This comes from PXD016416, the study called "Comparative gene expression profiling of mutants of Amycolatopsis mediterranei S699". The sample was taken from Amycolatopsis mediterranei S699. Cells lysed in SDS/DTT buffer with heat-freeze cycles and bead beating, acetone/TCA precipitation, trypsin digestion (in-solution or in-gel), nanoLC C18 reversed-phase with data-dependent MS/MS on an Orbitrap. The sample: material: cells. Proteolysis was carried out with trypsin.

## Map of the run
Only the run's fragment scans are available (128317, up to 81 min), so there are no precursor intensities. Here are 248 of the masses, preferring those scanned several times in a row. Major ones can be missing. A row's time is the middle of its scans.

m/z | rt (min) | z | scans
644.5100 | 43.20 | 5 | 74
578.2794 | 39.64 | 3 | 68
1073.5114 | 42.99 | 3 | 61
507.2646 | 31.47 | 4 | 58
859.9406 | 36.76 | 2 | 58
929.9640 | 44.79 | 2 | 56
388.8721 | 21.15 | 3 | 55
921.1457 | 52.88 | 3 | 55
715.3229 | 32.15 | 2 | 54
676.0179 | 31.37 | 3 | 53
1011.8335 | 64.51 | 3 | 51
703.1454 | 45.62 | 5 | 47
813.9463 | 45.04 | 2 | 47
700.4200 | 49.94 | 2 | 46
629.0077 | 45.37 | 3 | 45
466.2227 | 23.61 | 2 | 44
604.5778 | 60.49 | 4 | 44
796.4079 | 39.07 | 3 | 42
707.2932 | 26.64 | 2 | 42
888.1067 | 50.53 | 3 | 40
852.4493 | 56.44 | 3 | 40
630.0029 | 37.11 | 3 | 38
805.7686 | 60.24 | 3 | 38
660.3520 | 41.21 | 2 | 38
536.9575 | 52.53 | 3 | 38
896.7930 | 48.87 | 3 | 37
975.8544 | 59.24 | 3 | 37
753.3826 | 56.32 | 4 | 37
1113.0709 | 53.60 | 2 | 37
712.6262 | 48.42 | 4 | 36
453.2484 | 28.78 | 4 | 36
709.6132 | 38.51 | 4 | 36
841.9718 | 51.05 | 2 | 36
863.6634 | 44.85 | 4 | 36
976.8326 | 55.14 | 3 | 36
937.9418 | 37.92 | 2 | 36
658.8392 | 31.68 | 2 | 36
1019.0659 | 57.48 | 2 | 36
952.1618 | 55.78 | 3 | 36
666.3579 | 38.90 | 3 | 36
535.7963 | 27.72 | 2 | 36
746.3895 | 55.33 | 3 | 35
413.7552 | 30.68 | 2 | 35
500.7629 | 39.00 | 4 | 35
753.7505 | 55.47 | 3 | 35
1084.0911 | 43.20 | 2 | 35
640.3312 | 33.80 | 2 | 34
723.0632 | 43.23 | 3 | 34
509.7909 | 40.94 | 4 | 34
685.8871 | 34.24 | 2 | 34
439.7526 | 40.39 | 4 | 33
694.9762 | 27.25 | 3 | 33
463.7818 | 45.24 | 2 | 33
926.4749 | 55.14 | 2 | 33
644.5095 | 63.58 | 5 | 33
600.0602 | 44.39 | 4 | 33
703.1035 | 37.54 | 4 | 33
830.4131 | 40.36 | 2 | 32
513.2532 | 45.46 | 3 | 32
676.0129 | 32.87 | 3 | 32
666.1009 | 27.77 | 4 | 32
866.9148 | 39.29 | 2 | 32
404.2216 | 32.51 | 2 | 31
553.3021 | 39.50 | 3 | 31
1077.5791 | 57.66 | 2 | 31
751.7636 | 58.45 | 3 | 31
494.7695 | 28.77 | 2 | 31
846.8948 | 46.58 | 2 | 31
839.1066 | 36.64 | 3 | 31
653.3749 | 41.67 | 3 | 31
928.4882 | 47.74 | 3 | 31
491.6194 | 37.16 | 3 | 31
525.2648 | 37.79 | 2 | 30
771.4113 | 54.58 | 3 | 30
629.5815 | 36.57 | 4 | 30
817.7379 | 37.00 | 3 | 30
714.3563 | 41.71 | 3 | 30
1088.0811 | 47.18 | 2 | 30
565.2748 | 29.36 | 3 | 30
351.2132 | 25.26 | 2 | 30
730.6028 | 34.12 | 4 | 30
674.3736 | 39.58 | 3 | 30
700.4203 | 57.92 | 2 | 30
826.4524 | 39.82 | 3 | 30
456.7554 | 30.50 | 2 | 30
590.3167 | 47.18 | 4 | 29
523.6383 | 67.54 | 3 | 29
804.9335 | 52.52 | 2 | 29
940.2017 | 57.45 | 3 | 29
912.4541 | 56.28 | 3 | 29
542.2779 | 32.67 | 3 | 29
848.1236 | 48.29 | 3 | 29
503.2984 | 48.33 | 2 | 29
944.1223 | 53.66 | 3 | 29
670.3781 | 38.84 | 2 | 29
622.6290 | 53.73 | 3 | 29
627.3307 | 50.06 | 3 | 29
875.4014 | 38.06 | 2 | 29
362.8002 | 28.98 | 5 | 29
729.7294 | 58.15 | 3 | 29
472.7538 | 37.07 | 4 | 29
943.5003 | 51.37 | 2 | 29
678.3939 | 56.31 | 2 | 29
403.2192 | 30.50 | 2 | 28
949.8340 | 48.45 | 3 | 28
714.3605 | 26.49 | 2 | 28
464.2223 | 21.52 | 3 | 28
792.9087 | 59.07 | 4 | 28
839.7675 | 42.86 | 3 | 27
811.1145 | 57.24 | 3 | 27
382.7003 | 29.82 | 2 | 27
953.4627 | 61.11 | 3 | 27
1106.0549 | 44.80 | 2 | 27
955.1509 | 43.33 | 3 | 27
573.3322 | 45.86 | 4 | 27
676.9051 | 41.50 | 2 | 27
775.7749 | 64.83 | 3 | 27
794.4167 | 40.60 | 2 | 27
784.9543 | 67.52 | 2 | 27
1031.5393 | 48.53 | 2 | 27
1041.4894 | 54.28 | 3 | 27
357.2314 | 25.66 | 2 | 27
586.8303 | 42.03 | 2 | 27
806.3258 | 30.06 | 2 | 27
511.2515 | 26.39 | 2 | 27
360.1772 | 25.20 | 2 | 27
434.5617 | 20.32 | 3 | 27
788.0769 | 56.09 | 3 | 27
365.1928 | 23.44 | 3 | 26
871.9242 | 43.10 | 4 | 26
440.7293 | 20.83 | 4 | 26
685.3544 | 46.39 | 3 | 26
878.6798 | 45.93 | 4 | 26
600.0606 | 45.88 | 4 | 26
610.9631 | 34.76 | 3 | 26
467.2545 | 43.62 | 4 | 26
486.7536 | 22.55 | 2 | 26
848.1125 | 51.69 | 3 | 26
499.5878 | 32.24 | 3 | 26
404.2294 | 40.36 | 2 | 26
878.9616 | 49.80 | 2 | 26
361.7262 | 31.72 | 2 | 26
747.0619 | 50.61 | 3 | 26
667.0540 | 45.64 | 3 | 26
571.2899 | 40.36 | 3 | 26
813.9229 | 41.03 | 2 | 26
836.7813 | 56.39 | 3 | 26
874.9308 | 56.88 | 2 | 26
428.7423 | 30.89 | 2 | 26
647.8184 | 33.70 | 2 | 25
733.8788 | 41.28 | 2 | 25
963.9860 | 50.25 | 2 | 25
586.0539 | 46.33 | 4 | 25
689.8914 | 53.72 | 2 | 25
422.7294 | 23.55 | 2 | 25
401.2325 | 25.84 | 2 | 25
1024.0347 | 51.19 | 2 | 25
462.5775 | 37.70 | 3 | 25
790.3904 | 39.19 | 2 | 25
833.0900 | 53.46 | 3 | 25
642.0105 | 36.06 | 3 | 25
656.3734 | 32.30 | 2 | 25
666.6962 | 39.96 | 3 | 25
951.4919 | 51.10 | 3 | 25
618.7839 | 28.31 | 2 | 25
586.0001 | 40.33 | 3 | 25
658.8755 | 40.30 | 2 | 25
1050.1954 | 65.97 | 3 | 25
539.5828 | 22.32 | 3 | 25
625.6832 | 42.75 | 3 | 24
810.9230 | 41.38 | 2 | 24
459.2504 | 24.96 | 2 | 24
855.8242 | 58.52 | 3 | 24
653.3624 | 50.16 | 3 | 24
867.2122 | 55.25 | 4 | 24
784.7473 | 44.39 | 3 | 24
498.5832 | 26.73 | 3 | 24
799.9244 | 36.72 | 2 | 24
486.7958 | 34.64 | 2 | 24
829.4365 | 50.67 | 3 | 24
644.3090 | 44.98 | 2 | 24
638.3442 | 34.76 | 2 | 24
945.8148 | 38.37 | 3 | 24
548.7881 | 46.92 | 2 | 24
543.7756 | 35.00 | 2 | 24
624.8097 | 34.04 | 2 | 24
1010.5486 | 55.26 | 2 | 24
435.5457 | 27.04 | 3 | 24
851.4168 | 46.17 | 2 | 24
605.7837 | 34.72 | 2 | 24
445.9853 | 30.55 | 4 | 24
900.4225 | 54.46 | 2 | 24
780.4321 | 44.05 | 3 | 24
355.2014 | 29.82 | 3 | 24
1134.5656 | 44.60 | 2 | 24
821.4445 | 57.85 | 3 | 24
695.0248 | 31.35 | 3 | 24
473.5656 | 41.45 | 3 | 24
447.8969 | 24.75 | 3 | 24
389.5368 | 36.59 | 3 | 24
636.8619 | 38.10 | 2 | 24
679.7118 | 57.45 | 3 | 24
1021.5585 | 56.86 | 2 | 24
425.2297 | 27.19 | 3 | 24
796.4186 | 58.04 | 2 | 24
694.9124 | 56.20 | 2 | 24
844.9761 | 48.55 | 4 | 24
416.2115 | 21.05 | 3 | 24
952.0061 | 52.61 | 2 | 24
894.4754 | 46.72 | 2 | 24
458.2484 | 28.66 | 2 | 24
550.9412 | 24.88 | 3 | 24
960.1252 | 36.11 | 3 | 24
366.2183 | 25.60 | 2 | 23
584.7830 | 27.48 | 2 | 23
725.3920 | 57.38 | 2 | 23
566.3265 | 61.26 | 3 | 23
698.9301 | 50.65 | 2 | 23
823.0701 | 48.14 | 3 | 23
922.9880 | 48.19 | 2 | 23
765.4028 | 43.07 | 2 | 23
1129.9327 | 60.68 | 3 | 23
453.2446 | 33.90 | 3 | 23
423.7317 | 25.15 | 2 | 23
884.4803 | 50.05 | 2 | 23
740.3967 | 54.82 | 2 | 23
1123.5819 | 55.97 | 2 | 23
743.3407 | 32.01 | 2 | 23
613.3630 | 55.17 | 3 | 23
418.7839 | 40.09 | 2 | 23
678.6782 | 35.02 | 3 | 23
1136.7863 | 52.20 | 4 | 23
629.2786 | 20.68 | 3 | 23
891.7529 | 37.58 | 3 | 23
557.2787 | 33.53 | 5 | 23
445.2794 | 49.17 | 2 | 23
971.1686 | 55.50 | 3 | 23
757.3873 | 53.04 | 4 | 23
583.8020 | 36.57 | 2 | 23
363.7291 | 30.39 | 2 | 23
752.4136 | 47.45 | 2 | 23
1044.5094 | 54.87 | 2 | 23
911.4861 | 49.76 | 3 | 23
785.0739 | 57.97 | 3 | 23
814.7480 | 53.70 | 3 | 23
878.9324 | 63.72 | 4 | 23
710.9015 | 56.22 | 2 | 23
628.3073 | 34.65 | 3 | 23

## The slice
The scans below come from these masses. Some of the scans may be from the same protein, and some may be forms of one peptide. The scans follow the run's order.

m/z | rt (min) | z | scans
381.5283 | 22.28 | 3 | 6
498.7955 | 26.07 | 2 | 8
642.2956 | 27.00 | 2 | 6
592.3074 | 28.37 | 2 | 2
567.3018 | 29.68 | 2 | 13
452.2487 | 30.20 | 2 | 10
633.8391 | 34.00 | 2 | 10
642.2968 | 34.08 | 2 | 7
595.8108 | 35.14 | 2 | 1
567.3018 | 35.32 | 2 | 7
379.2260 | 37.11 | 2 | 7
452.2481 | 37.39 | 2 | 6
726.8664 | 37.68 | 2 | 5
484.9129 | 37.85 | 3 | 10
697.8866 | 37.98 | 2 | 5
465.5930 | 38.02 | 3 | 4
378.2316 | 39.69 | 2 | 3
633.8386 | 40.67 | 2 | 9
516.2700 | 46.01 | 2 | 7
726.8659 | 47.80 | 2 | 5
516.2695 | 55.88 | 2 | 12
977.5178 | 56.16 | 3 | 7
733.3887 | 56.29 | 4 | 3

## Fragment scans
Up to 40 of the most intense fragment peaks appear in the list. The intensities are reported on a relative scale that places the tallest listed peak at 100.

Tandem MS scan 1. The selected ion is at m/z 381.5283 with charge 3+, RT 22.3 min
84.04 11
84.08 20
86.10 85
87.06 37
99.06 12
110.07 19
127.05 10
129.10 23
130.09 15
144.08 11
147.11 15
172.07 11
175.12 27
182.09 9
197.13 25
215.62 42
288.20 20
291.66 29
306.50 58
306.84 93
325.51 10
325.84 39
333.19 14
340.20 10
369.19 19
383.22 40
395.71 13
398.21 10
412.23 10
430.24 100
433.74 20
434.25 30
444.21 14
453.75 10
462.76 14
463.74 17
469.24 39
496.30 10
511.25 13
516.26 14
Top candidate: no reliable match

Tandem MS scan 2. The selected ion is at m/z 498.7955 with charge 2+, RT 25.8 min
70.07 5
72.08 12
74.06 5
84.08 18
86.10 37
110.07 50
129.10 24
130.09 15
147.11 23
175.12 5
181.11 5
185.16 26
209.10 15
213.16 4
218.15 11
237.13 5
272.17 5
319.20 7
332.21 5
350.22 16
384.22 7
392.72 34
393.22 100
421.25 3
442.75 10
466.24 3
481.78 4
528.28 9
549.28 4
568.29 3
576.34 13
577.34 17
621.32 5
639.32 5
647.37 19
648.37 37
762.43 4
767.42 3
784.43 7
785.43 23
Top candidate: LVHAGSLTAK, 99%
Source protein: PadR family transcriptional regulator (RAM_06340, A0A9R0NSF9)
Peak identities: 72.08 immonium V; 74.06 immonium T; 84.08 immonium K-NH3; 86.10 immonium L/I; 110.07 immonium H; 129.10 y1-H2O; 130.09 y1-NH3; 147.11 y1; 181.11 internal-HA-CO; 185.16 a2; 209.10 internal-HA; 213.16 b2; 218.15 y2; 237.13 internal-VH; 319.20 y3; 332.21 b3-H2O; 350.22 b3; 392.72 y8^2; 421.25 b4; 576.34 y6; 647.37 y7; 784.43 y8

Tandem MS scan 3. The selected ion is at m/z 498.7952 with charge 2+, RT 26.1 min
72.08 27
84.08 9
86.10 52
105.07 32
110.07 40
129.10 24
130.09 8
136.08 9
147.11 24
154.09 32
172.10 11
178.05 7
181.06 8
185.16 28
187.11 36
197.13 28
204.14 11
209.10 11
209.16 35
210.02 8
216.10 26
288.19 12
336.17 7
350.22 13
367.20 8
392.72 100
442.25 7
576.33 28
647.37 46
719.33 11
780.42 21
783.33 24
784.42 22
The same precursor as scan 2 and at about the same time. The peaks in common include that scan's b3, y1, y6, y7, y8 and y8^2.
Top candidate: LVHAGSLTAK, 99%
Source protein: PadR family transcriptional regulator (RAM_06340, A0A9R0NSF9)
Peak identities: 72.08 immonium V; 84.08 immonium K-NH3; 86.10 immonium L/I; 110.07 immonium H; 129.10 y1-H2O; 130.09 y1-NH3; 147.11 y1; 185.16 a2; 209.10 internal-HA; 216.10 internal-AGS; 350.22 b3; 392.72 y8^2; 442.25 y9^2; 576.33 y6; 647.37 y7; 784.42 y8

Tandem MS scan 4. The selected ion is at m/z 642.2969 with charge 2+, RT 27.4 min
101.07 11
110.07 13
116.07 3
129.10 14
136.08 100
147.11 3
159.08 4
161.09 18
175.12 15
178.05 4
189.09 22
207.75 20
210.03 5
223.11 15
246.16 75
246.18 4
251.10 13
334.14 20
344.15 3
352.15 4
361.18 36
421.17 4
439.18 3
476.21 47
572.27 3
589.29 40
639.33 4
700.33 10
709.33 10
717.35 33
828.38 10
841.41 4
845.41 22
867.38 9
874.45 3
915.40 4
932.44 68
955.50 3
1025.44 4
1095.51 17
Top candidate: TSYSQQLDDAR, 99%
Source protein: PadR family transcriptional regulator (RAM_06340, A0A9R0NSF9)
Peak identities: 101.07 immonium Q; 136.08 immonium Y; 161.09 a2; 175.12 y1; 189.09 b2; 223.11 internal-SY-CO; 246.16 y2; 251.10 internal-SY; 334.14 b3-H2O; 344.15 y3-NH3; 352.15 b3; 361.18 y3; 421.17 b4-H2O; 439.18 b4; 476.21 y4; 572.27 y5-NH3; 589.29 y5; 700.33 y6-NH3; 717.35 y6; 828.38 y7-NH3; 845.41 y7; 915.40 y8-NH3; 932.44 y8; 1095.51 y9

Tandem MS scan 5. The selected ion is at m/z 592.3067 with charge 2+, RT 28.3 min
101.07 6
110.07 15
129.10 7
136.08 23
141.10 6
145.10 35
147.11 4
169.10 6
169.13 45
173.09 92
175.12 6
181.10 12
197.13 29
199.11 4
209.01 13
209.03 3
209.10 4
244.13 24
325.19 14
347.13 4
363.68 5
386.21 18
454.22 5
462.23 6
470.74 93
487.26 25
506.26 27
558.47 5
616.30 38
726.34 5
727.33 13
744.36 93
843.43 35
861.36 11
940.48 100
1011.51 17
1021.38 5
Top candidate: TAAPVQETPNR, 99%
Source protein: DUF742 domain-containing protein (RAM_39450, A0A9R0P526)
Peak identities: 101.07 immonium Q; 141.10 internal-AP-CO; 145.10 a2; 169.10 internal-AP; 169.13 internal-PV-CO; 173.09 b2; 175.12 y1; 181.10 internal-TP-H2O; 197.13 internal-PV; 199.11 internal-TP; 244.13 b3; 325.19 internal-PVQ; 363.68 y6-H2O^2; 386.21 y3; 462.23 y8-NH3^2; 470.74 y8^2; 487.26 y4; 506.26 y9^2; 616.30 y5; 727.33 y6-NH3; 744.36 y6; 843.43 y7; 940.48 y8; 1011.51 y9

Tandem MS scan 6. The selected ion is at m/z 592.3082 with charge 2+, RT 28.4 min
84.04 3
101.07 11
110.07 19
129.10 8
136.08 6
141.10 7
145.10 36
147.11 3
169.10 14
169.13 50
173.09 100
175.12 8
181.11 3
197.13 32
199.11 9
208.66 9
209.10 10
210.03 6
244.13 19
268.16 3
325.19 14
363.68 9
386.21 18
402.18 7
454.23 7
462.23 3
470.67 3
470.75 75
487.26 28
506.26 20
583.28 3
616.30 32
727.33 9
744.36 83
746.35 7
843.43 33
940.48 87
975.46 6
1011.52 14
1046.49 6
Same precursor as scan 5 and at about the same time. The peaks in common include scan 5's y4, y5, y6, y7, y8, y8^2, y9 and y9^2.
Top candidate: TAAPVQETPNR, 99%
Source protein: DUF742 domain-containing protein (RAM_39450, A0A9R0P526)
Peak identities: 84.04 immonium E-H2O; 101.07 immonium Q; 141.10 internal-AP-CO; 145.10 a2; 169.10 internal-AP; 169.13 internal-PV-CO; 173.09 b2; 175.12 y1; 197.13 internal-PV; 199.11 internal-TP; 244.13 b3; 268.16 internal-APV; 325.19 internal-PVQ; 363.68 y6-H2O^2; 386.21 y3; 454.23 internal-PVQE; 462.23 y8-NH3^2; 470.75 y8^2; 487.26 y4; 506.26 y9^2; 616.30 y5; 727.33 y6-NH3; 744.36 y6; 843.43 y7; 940.48 y8; 1011.52 y9

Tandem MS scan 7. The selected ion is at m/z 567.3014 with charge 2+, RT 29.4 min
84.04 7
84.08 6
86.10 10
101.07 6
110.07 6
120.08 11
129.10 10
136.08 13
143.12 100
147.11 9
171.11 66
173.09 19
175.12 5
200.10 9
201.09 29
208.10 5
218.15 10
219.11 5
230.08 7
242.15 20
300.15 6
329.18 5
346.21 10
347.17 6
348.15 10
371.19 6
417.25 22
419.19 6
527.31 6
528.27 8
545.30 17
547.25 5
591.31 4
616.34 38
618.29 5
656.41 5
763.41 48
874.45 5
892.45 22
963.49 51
Top candidate: AVAEFAQAQAK, 99%
Source protein: PadR family transcriptional regulator (RAM_06340, A0A9R0NSF9)
Peak identities: 84.04 immonium E-H2O; 84.08 immonium K-NH3; 101.07 immonium Q; 120.08 immonium F; 129.10 y1-H2O; 143.12 a2; 147.11 y1; 171.11 b2; 173.09 internal-AE-CO; 200.10 internal-AQ; 201.09 internal-AE; 218.15 y2; 219.11 internal-FA; 242.15 b3; 300.15 internal-VAE; 329.18 y3-NH3; 346.21 y3; 347.17 internal-FAQ; 348.15 internal-AEF; 371.19 b4; 417.25 y4; 528.27 y5-NH3; 545.30 y5; 616.34 y6; 763.41 y7; 874.45 y8-H2O; 892.45 y8; 963.49 y9

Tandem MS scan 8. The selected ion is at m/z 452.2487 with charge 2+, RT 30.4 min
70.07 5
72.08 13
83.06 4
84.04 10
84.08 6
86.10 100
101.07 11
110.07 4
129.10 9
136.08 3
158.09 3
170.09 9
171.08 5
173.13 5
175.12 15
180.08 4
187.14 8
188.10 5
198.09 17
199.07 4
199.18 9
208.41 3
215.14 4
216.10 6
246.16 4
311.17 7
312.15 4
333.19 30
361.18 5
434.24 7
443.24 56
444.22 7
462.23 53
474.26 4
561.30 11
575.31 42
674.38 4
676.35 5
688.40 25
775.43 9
Top candidate: QSLLESAR, 99%
Source protein: PadR family transcriptional regulator (RAM_06340, A0A9R0NSF9)
Peak identities: 84.04 immonium E-H2O; 86.10 immonium L/I; 101.07 a1; 158.09 y1-NH3; 175.12 y1; 188.10 a2; 198.09 b2-H2O; 199.07 b2-NH3; 216.10 b2; 246.16 y2; 311.17 b3-H2O; 312.15 b3-NH3; 333.19 y3; 443.24 precursor-H2O^2; 444.22 y4-H2O; 462.23 y4; 575.31 y5; 688.40 y6; 775.43 y7

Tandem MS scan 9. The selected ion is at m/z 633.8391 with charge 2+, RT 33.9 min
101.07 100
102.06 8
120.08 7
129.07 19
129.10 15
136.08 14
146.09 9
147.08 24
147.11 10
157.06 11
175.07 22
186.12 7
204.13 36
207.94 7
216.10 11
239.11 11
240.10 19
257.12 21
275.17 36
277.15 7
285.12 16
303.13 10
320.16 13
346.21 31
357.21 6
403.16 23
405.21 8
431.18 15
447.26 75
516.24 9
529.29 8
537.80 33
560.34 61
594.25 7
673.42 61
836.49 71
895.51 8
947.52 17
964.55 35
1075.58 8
Top candidate: SSQQYLITAAGK, 99%
Source protein: PadR family transcriptional regulator (RAM_06340, A0A9R0NSF9)
Peak identities: 101.07 immonium Q; 129.07 internal-AG; 129.10 y1-H2O; 136.08 immonium Y; 147.08 a2; 147.11 y1; 157.06 b2-H2O; 175.07 b2; 186.12 y2-H2O; 204.13 y2; 216.10 internal-SQ; 257.12 internal-QQ; 275.17 y3; 277.15 internal-YL; 285.12 b3-H2O; 303.13 b3; 346.21 y4; 357.21 internal-ITAA; 405.21 internal-QYL; 431.18 b4; 447.26 y5; 537.80 y10-H2O^2; 560.34 y6; 594.25 b5; 673.42 y7; 836.49 y8; 947.52 y9-NH3; 964.55 y9; 1075.58 y10-NH3

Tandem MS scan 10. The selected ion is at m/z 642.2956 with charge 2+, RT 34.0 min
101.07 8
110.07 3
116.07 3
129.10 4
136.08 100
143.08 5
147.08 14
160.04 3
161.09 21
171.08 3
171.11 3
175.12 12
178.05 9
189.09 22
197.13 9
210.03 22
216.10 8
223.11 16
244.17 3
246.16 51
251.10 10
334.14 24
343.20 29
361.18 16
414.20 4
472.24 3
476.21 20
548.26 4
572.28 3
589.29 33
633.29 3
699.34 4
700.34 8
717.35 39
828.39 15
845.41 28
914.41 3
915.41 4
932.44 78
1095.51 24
The same precursor as scan 4, but 7 min later. Shared peaks include that scan's y2, y3, y4, y5, y6, y7, y8 and y9.
Top candidate: TSYSQQLDDAR, 99%
Source protein: PadR family transcriptional regulator (RAM_06340, A0A9R0NSF9)
Peak identities: 101.07 immonium Q; 136.08 immonium Y; 161.09 a2; 171.08 b2-H2O; 175.12 y1; 189.09 b2; 216.10 internal-SQ; 223.11 internal-SY-CO; 246.16 y2; 251.10 internal-SY; 334.14 b3-H2O; 361.18 y3; 414.20 y7-H2O^2; 476.21 y4; 548.26 y9^2; 589.29 y5; 633.29 precursor-H2O^2; 699.34 y6-H2O; 717.35 y6; 828.39 y7-NH3; 845.41 y7; 915.41 y8-NH3; 932.44 y8; 1095.51 y9

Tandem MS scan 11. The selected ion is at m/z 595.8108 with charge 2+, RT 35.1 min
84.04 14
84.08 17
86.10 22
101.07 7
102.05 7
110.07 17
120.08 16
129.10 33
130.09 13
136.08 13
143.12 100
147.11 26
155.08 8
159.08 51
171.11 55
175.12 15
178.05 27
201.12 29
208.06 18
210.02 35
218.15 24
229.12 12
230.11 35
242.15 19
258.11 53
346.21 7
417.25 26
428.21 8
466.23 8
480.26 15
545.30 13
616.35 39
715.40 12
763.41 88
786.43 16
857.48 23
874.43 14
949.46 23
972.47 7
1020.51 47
Against scan 7, the neutral mass is about 57.02 Da heavier. Recurring here: scan 7's b3, y1, y2, y3, y4, y5, y6 and y7. Shifted by that mass: scan 7's b4 to 428.21, y9 to 1020.51.
Top candidate: AVAE[Carbamidomethyl]FAQAQAK, 90%
Source protein: PadR family transcriptional regulator (RAM_06340, A0A9R0NSF9)
Peak identities: 84.04 immonium Q-NH3; 84.08 immonium K-NH3; 101.07 immonium Q; 120.08 immonium F; 129.10 y1-H2O; 130.09 y1-NH3; 143.12 a2; 147.11 y1; 171.11 b2; 201.12 y2-NH3; 218.15 y2; 230.11 internal-AE[Carbamidomethyl]-CO; 242.15 b3; 258.11 internal-AE[Carbamidomethyl]; 346.21 y3; 417.25 y4; 428.21 b4; 466.23 y8-H2O^2; 545.30 y5; 616.35 y6; 763.41 y7; 1020.51 y9

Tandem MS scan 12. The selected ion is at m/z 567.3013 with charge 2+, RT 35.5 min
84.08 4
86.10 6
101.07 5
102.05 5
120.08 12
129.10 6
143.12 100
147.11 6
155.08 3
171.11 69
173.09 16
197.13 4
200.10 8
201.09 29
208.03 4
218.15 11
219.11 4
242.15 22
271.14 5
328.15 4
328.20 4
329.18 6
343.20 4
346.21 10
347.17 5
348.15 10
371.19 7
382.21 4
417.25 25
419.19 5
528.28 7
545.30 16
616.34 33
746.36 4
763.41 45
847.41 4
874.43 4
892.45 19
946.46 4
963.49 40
The same precursor as scan 7, but 6 min later. Shared peaks include that scan's y2, y3, y4, y5, y6, y7, y8 and y9.
Top candidate: AVAEFAQAQAK, 99%
Source protein: PadR family transcriptional regulator (RAM_06340, A0A9R0NSF9)
Peak identities: 84.08 immonium K-NH3; 101.07 immonium Q; 102.05 immonium E; 120.08 immonium F; 129.10 y1-H2O; 143.12 a2; 147.11 y1; 171.11 b2; 173.09 internal-AE-CO; 200.10 internal-AQ; 201.09 internal-AE; 218.15 y2; 219.11 internal-FA; 242.15 b3; 271.14 internal-AQA; 328.20 y3-H2O; 329.18 y3-NH3; 343.20 a4; 346.21 y3; 347.17 internal-FAQ; 348.15 internal-AEF; 371.19 b4; 382.21 y7^2; 417.25 y4; 419.19 internal-AEFA; 528.28 y5-NH3; 545.30 y5; 616.34 y6; 763.41 y7; 874.43 y8-H2O; 892.45 y8; 946.46 y9-NH3; 963.49 y9

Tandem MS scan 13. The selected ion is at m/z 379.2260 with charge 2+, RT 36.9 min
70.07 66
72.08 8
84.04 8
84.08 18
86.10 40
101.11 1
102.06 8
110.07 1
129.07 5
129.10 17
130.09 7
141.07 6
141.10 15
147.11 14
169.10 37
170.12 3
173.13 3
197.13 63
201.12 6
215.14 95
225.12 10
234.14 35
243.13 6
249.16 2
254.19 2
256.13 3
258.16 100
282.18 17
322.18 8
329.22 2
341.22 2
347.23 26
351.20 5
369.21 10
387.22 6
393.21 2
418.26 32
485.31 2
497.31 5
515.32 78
Top candidate: ELPALSK, 99%
Source protein: PadR family transcriptional regulator (RAM_06340, A0A9R0NSF9)
Peak identities: 70.07 immonium P; 84.04 immonium E-H2O; 84.08 immonium K-NH3; 86.10 immonium L/I; 101.11 immonium K; 102.06 a1; 129.10 y1-H2O; 130.09 y1-NH3; 141.10 internal-PA-CO; 147.11 y1; 169.10 internal-PA; 201.12 y4-NH3^2; 215.14 a2; 225.12 b2-H2O; 234.14 y2; 243.13 b2; 249.16 y5-H2O^2; 258.16 y5^2; 282.18 internal-LPA; 322.18 b3-H2O; 329.22 y3-H2O; 347.23 y3; 369.21 internal-PALS; 393.21 b4-H2O; 418.26 y4; 497.31 y5-H2O; 515.32 y5

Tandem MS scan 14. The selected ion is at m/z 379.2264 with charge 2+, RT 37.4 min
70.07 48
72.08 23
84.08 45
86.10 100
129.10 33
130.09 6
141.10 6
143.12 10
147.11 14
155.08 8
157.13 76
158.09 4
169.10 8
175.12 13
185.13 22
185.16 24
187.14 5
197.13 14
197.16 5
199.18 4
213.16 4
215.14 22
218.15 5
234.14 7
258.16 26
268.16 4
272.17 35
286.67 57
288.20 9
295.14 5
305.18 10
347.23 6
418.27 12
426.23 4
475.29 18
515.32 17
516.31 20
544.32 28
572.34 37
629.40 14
Same precursor as scan 13 and at about the same time. The peaks in common include scan 13's y1, y2, y3, y4, y5 and y5^2.
Top candidate: ELPALSK, 98%
Source protein: PadR family transcriptional regulator (RAM_06340, A0A9R0NSF9)
Peak identities: 70.07 immonium P; 84.08 immonium K-NH3; 86.10 immonium L/I; 129.10 y1-H2O; 130.09 y1-NH3; 147.11 y1; 215.14 a2; 234.14 y2; 258.16 y5^2; 347.23 y3; 418.27 y4; 515.32 y5

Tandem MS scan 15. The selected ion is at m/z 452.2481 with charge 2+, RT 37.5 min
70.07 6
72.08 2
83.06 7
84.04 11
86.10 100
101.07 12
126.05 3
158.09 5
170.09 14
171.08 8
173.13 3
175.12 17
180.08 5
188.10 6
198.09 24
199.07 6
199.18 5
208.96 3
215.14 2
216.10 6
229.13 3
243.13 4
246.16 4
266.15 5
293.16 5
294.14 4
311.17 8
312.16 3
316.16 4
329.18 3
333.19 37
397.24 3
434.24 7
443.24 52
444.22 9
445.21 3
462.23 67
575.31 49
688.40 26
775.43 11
Same precursor as scan 8, but 7 min later. The peaks in common include that scan's b2, y1, y2, y3, y4, y5, y6 and y7.
Top candidate: QSLLESAR, 99%
Source protein: PadR family transcriptional regulator (RAM_06340, A0A9R0NSF9)
Peak identities: 84.04 immonium E-H2O; 86.10 immonium L/I; 101.07 a1; 158.09 y1-NH3; 175.12 y1; 188.10 a2; 198.09 b2-H2O; 199.07 b2-NH3; 215.14 internal-LE-CO; 216.10 b2; 229.13 y2-NH3; 243.13 internal-LE; 246.16 y2; 311.17 b3-H2O; 312.16 b3-NH3; 316.16 y3-NH3; 329.18 b3; 333.19 y3; 443.24 precursor-H2O^2; 444.22 y4-H2O; 462.23 y4; 575.31 y5; 688.40 y6; 775.43 y7

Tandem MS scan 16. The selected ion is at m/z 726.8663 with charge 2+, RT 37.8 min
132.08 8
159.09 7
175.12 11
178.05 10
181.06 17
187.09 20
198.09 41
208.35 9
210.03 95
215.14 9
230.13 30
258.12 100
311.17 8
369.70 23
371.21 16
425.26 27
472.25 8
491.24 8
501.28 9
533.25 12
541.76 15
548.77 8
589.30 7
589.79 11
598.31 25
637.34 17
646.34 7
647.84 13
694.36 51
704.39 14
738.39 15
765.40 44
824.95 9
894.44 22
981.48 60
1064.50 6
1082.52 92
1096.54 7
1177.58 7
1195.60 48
Top candidate: AWLTSEAGPDHLR, 99%
Source protein: PadR family transcriptional regulator (RAM_06340, A0A9R0NSF9)
Peak identities: 159.09 immonium W; 175.12 y1; 215.14 internal-LT; 230.13 a2; 258.12 b2; 371.21 b3; 425.26 y3; 472.25 b4; 491.24 y9^2; 533.25 y10-NH3^2; 541.76 y10^2; 589.30 y11-H2O^2; 589.79 y11-NH3^2; 598.31 y11^2; 637.34 y5; 694.36 y6; 765.40 y7; 894.44 y8; 981.48 y9; 1064.50 y10-H2O; 1082.52 y10; 1177.58 y11-H2O; 1195.60 y11

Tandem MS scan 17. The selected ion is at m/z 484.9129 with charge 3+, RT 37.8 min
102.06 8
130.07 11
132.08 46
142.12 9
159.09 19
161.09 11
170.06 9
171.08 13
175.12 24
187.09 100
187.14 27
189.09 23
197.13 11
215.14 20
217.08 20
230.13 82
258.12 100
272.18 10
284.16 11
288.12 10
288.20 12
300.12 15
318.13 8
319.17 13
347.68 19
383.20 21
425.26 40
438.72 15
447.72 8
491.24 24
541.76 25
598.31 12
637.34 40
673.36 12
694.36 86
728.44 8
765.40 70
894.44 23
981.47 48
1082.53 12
The same neutral mass as scan 16, in a different charge state and at about the same time. Recurring here: that scan's y6, y7, y8, y9, y9^2, y10, y10^2 and y11^2.
Top candidate: AWLTSEAGPDHLR, 99%
Source protein: PadR family transcriptional regulator (RAM_06340, A0A9R0NSF9)
Peak identities: 102.06 immonium E; 159.09 immonium W; 161.09 internal-TS-CO; 171.08 internal-TS-H2O; 175.12 y1; 187.14 internal-LT-CO; 189.09 internal-TS; 197.13 internal-LT-H2O; 215.14 internal-LT; 217.08 internal-SE; 230.13 a2; 258.12 b2; 288.12 internal-SEA; 288.20 y2; 300.12 internal-TSE-H2O; 318.13 internal-TSE; 319.17 y5^2; 347.68 y6^2; 383.20 y7^2; 425.26 y3; 438.72 y8-H2O^2; 447.72 y8^2; 491.24 y9^2; 541.76 y10^2; 598.31 y11^2; 637.34 y5; 694.36 y6; 765.40 y7; 894.44 y8; 981.47 y9; 1082.53 y10

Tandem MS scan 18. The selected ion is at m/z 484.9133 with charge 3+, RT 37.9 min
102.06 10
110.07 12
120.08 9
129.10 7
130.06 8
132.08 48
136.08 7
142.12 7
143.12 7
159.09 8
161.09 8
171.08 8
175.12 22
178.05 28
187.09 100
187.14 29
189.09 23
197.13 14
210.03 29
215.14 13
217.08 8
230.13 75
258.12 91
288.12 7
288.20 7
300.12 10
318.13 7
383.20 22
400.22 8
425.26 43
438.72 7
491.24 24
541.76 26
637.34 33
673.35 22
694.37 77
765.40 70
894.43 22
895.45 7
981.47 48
The same neutral mass as scan 16, in a different charge state and at about the same time. The peaks in common include that scan's y3, y5, y6, y7, y8, y9, y9^2 and y10^2.
Top candidate: AWLTSEAGPDHLR, 99%
Source protein: PadR family transcriptional regulator (RAM_06340, A0A9R0NSF9)
Peak identities: 102.06 immonium E; 110.07 immonium H; 159.09 immonium W; 161.09 internal-TS-CO; 171.08 internal-TS-H2O; 175.12 y1; 187.14 internal-LT-CO; 189.09 internal-TS; 197.13 internal-LT-H2O; 215.14 internal-LT; 217.08 internal-SE; 230.13 a2; 258.12 b2; 288.20 y2; 300.12 internal-TSE-H2O; 318.13 internal-TSE; 383.20 y7^2; 425.26 y3; 438.72 y8-H2O^2; 491.24 y9^2; 541.76 y10^2; 637.34 y5; 694.37 y6; 765.40 y7; 894.43 y8; 981.47 y9

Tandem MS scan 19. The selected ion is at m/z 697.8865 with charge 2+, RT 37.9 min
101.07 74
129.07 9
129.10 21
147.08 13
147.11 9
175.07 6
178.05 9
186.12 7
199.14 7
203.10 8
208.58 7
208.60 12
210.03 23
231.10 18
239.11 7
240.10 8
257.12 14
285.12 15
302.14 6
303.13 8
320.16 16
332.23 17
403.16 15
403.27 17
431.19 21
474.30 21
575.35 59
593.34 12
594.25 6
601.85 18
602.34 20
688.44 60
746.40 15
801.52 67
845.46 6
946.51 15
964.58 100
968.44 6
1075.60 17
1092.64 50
Relative to scan 9, the neutral mass is about 128.09 Da heavier. Recurring here: that scan's b2, b3, b4, b5 and y1. Shifted by that mass: that scan's y2 to 332.23 (y3 here), y3 to 403.27 (y4 here), y4 to 474.30 (y5 here), y5 to 575.35 (y6 here), y6 to 688.44 (y7 here).
Top candidate: SSQQYLITAAGKK, 99%
Source protein: PadR family transcriptional regulator (RAM_06340, A0A9R0NSF9)
Peak identities: 101.07 immonium Q; 129.07 internal-AG; 129.10 y1-H2O; 147.08 a2; 147.11 y1; 175.07 b2; 186.12 internal-GK; 257.12 internal-QQ; 285.12 b3-H2O; 303.13 b3; 332.23 y3; 403.27 y4; 431.19 b4; 474.30 y5; 575.35 y6; 594.25 b5; 601.85 y11-H2O^2; 602.34 y11-NH3^2; 688.44 y7; 801.52 y8; 964.58 y9; 1092.64 y10

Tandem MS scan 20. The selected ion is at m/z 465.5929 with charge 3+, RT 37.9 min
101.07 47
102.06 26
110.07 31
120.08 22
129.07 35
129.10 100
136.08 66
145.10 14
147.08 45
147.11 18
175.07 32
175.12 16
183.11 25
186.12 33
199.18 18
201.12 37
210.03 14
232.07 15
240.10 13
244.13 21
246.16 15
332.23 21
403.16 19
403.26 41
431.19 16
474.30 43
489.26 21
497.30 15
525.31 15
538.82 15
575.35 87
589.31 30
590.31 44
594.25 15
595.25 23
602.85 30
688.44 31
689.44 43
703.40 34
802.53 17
The same neutral mass as scan 19, at another charge and at about the same time. Recurring here: scan 19's b4, b5, y1, y3, y4, y5, y6 and y7.
Top candidate: SSQQYLITAAGKK, 99%
Source protein: PadR family transcriptional regulator (RAM_06340, A0A9R0NSF9)
Peak identities: 101.07 immonium Q; 129.10 y1-H2O; 136.08 immonium Y; 147.08 a2; 147.11 y1; 175.07 b2; 244.13 internal-TAA; 332.23 y3; 403.26 y4; 431.19 b4; 474.30 y5; 575.35 y6; 594.25 b5; 688.44 y7

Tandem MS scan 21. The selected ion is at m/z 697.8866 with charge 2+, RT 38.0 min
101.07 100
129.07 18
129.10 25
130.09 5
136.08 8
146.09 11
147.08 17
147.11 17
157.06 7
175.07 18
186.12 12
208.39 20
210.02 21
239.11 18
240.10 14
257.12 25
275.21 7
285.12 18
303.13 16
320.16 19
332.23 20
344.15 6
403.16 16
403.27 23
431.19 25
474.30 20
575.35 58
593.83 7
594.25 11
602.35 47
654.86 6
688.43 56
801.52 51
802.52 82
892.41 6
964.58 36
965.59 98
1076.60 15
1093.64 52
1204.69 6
The same precursor as scan 19 and at about the same time. Recurring here: scan 19's y1, y3, y4, y5, y6, y7, y8 and y9.
Top candidate: SSQQYLITAAGKK, 99%
Source protein: PadR family transcriptional regulator (RAM_06340, A0A9R0NSF9)
Peak identities: 101.07 immonium Q; 129.07 internal-AG; 129.10 y1-H2O; 130.09 y1-NH3; 136.08 immonium Y; 147.08 a2; 147.11 y1; 157.06 b2-H2O; 175.07 b2; 186.12 internal-GK; 257.12 internal-QQ; 275.21 y2; 285.12 b3-H2O; 303.13 b3; 332.23 y3; 344.15 internal-SQQ; 403.27 y4; 431.19 b4; 474.30 y5; 575.35 y6; 594.25 b5; 602.35 y11-NH3^2; 688.43 y7; 801.52 y8; 964.58 y9

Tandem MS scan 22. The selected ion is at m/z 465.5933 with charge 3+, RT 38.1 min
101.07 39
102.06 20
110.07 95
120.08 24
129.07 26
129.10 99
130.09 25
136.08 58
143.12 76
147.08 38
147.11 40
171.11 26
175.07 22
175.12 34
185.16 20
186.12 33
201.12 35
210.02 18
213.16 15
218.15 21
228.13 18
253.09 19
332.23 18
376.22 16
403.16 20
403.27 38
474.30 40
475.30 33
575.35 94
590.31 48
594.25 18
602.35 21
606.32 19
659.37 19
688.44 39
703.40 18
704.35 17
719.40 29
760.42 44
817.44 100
The same neutral mass as scan 19, at another charge and at about the same time. Shared peaks include that scan's b2, b5, y1, y3, y4, y5, y6 and y7.
Top candidate: SSQQYLITAAGKK, 99%
Source protein: PadR family transcriptional regulator (RAM_06340, A0A9R0NSF9)
Peak identities: 101.07 immonium Q; 129.10 y1-H2O; 130.09 y1-NH3; 136.08 immonium Y; 147.08 a2; 147.11 y1; 175.07 b2; 332.23 y3; 403.27 y4; 474.30 y5; 575.35 y6; 594.25 b5; 688.44 y7

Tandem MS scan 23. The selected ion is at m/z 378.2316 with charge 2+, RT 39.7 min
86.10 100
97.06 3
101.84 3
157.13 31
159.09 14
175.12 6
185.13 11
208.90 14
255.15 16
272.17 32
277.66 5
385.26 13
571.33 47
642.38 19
Top candidate: LGKQGPR, 65%; alternatively anything else, 35%
Source protein: PadR family transcriptional regulator (RAM_06340, A0A9R0NSF9), if the peptide is right
Peak identities: 86.10 immonium L/I; 175.12 y1; 255.15 y2-NH3; 272.17 y2; 642.38 y6

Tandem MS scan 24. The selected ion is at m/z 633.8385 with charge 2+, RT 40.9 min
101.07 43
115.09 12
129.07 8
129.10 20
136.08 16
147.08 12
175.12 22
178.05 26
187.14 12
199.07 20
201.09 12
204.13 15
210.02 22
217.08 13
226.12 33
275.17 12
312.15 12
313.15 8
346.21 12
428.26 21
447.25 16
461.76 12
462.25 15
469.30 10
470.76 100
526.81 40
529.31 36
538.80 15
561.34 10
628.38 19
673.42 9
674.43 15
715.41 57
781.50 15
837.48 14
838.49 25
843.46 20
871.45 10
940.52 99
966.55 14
The same precursor as scan 9, but 7 min later. The peaks in common include that scan's y2, y3, y4, y5 and y7.
Top candidate: SSQQYLITAAGK, 90%
Source protein: PadR family transcriptional regulator (RAM_06340, A0A9R0NSF9)
Peak identities: 101.07 immonium Q; 129.10 y1-H2O; 136.08 immonium Y; 147.08 a2; 204.13 y2; 275.17 y3; 346.21 y4; 447.25 y5; 673.42 y7

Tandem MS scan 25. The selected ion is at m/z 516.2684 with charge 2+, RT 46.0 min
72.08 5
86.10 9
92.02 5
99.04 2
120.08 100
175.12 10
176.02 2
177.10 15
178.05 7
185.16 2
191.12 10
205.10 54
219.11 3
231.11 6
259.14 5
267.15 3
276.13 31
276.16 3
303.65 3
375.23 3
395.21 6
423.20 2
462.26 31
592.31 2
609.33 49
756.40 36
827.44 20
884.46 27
Top candidate: FGAFFSVTR, 99%
Source protein: PadR family transcriptional regulator (RAM_06340, A0A9R0NSF9)
Peak identities: 72.08 immonium V; 120.08 immonium F; 175.12 y1; 177.10 a2; 191.12 internal-AF-CO; 205.10 b2; 219.11 internal-AF; 259.14 y2-NH3; 276.13 b3; 276.16 y2; 375.23 y3; 395.21 a4; 423.20 b4; 462.26 y4; 592.31 y5-NH3; 609.33 y5; 756.40 y6; 827.44 y7; 884.46 y8

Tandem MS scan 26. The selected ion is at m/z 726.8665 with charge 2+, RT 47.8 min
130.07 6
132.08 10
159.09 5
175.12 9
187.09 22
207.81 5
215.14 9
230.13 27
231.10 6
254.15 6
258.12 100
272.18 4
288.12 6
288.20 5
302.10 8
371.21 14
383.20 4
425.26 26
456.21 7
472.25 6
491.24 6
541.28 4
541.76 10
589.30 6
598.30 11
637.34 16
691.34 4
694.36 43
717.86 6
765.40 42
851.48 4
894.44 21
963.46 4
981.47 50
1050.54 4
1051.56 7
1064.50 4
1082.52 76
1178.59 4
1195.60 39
The same neutral mass as scan 18, at another charge, but 10 min later. Recurring here: scan 18's y5, y6, y7, y7^2, y8, y9, y9^2 and y10^2.
Top candidate: AWLTSEAGPDHLR, 99%
Source protein: PadR family transcriptional regulator (RAM_06340, A0A9R0NSF9)
Peak identities: 159.09 immonium W; 175.12 y1; 215.14 internal-LT; 230.13 a2; 258.12 b2; 288.12 internal-SEA; 288.20 y2; 371.21 b3; 383.20 y7^2; 425.26 y3; 472.25 b4; 491.24 y9^2; 541.28 b5-H2O; 541.76 y10^2; 589.30 y11-H2O^2; 598.30 y11^2; 637.34 y5; 691.34 y12^2; 694.36 y6; 717.86 precursor-H2O^2; 765.40 y7; 894.44 y8; 963.46 y9-H2O; 981.47 y9; 1064.50 y10-H2O; 1082.52 y10; 1195.60 y11

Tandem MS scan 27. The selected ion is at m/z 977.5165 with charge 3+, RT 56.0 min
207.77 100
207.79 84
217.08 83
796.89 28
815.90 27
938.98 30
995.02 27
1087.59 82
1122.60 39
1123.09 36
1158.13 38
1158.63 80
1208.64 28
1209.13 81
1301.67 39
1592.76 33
Top candidate: SELNATAAALLGLLHDGPATGGQLVAGAGER, 60%; alternatively anything else, 40%
Source protein: PadR family transcriptional regulator (RAM_06340, A0A9R0NSF9), if the peptide is right
Peak identities: 217.08 b2; 796.89 y17^2; 995.02 y21^2; 1122.60 y24^2; 1158.13 y25^2; 1158.63 y25^2 isotope; 1208.64 y26^2; 1592.76 y17

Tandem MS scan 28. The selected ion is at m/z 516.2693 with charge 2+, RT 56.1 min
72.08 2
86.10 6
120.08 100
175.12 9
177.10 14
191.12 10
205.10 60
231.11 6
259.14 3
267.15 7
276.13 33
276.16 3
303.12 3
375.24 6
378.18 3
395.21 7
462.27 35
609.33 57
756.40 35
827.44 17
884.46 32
The same precursor as scan 25, but 10 min later. Shared peaks include scan 25's y1, y2, y3, y4, y5, y6, y7 and y8.
Top candidate: FGAFFSVTR, 99%
Source protein: PadR family transcriptional regulator (RAM_06340, A0A9R0NSF9)
Peak identities: 72.08 immonium V; 120.08 immonium F; 175.12 y1; 177.10 a2; 205.10 b2; 259.14 y2-NH3; 276.13 b3; 276.16 y2; 375.24 y3; 462.27 y4; 609.33 y5; 756.40 y6; 827.44 y7; 884.46 y8

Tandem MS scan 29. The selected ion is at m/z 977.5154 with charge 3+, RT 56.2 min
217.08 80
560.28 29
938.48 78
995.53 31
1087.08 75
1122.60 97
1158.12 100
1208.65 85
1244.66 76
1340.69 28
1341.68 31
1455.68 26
Top candidate: SELNATAAALLGLLHDGPATGGQLVAGAGER, 90%
Source protein: PadR family transcriptional regulator (RAM_06340, A0A9R0NSF9)
Peak identities: 217.08 b2; 560.28 y6; 938.48 y20^2; 1087.08 y23^2; 1122.60 y24^2; 1158.12 y25^2; 1208.65 y26^2; 1340.69 y15

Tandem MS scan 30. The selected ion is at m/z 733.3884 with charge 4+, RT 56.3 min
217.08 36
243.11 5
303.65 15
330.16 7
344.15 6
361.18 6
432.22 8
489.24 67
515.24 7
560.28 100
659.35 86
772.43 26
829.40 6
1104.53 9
Top candidate: SELNATAAALLGLLHDGPATGGQLVAGAGER, 90%
Source protein: PadR family transcriptional regulator (RAM_06340, A0A9R0NSF9)
Peak identities: 217.08 b2; 243.11 internal-GGQ; 330.16 b3; 344.15 y3-NH3; 361.18 y3; 432.22 y4; 489.24 y5; 515.24 b5; 560.28 y6; 659.35 y7; 772.43 y8; 829.40 b9

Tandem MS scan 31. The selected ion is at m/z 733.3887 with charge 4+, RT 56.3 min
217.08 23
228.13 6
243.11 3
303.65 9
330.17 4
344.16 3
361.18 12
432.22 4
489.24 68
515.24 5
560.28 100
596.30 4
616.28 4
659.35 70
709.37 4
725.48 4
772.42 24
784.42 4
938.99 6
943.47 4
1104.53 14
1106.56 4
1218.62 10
The same precursor as scan 30 and at about the same time. Shared peaks include scan 30's b3, b5, y3, y4, y5, y6, y7 and y8.
Top candidate: SELNATAAALLGLLHDGPATGGQLVAGAGER, 90%
Source protein: PadR family transcriptional regulator (RAM_06340, A0A9R0NSF9)
Peak identities: 217.08 b2; 228.13 internal-LN; 243.11 internal-GGQ; 330.17 b3; 344.16 y3-NH3; 361.18 y3; 432.22 y4; 489.24 y5; 515.24 b5; 560.28 y6; 659.35 y7; 772.42 y8

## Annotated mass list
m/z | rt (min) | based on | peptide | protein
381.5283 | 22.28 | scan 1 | unlabelled | -
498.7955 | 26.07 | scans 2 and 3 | LVHAGSLTAK | PadR family transcriptional regulator (A0A9R0NSF9)
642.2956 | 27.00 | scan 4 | TSYSQQLDDAR | PadR family transcriptional regulator (A0A9R0NSF9)
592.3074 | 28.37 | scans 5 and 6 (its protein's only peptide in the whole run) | TAAPVQETPNR | DUF742 domain-containing protein (A0A9R0P526) (rests on one peptide)
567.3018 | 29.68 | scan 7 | AVAEFAQAQAK | PadR family transcriptional regulator (A0A9R0NSF9)
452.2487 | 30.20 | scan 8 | QSLLESAR | PadR family transcriptional regulator (A0A9R0NSF9)
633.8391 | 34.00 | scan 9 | SSQQYLITAAGK | PadR family transcriptional regulator (A0A9R0NSF9)
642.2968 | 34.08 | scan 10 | TSYSQQLDDAR | PadR family transcriptional regulator (A0A9R0NSF9)
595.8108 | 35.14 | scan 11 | AVAE[Carbamidomethyl]FAQAQAK | PadR family transcriptional regulator (A0A9R0NSF9)
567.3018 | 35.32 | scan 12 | AVAEFAQAQAK | PadR family transcriptional regulator (A0A9R0NSF9)
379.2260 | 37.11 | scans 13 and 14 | ELPALSK | PadR family transcriptional regulator (A0A9R0NSF9)
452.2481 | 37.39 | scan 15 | QSLLESAR | PadR family transcriptional regulator (A0A9R0NSF9)
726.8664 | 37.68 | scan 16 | AWLTSEAGPDHLR | PadR family transcriptional regulator (A0A9R0NSF9)
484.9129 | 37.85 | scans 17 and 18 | AWLTSEAGPDHLR | PadR family transcriptional regulator (A0A9R0NSF9)
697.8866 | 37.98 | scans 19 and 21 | SSQQYLITAAGKK | PadR family transcriptional regulator (A0A9R0NSF9)
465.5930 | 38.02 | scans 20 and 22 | SSQQYLITAAGKK | PadR family transcriptional regulator (A0A9R0NSF9)
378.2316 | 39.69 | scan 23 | LGKQGPR (uncertain) | PadR family transcriptional regulator (A0A9R0NSF9), if the peptide is right
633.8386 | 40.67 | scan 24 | SSQQYLITAAGK | PadR family transcriptional regulator (A0A9R0NSF9)
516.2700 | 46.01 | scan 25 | FGAFFSVTR | PadR family transcriptional regulator (A0A9R0NSF9)
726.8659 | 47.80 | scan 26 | AWLTSEAGPDHLR | PadR family transcriptional regulator (A0A9R0NSF9)
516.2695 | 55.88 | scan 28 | FGAFFSVTR | PadR family transcriptional regulator (A0A9R0NSF9)
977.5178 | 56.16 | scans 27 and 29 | SELNATAAALLGLLHDGPATGGQLVAGAGER | PadR family transcriptional regulator (A0A9R0NSF9)
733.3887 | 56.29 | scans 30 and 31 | SELNATAAALLGLLHDGPATGGQLVAGAGER | PadR family transcriptional regulator (A0A9R0NSF9)

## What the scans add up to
- Scans 2, 3, 4, 7, 8, 9, 10, 11, 12, 13, 14, 15, 16, 17, 18, 19, 20, 21, 22, 24, 25, 26, 28, 29, 30 and 31: 10 peptides of PadR family transcriptional regulator (RAM_06340, A0A9R0NSF9). These scans cover residues 2-41, 47-53, 66-78, 82-94, 101-110, 113-131 and 144-154 of its 166 residues. Scans 23 and 27 may belong here too.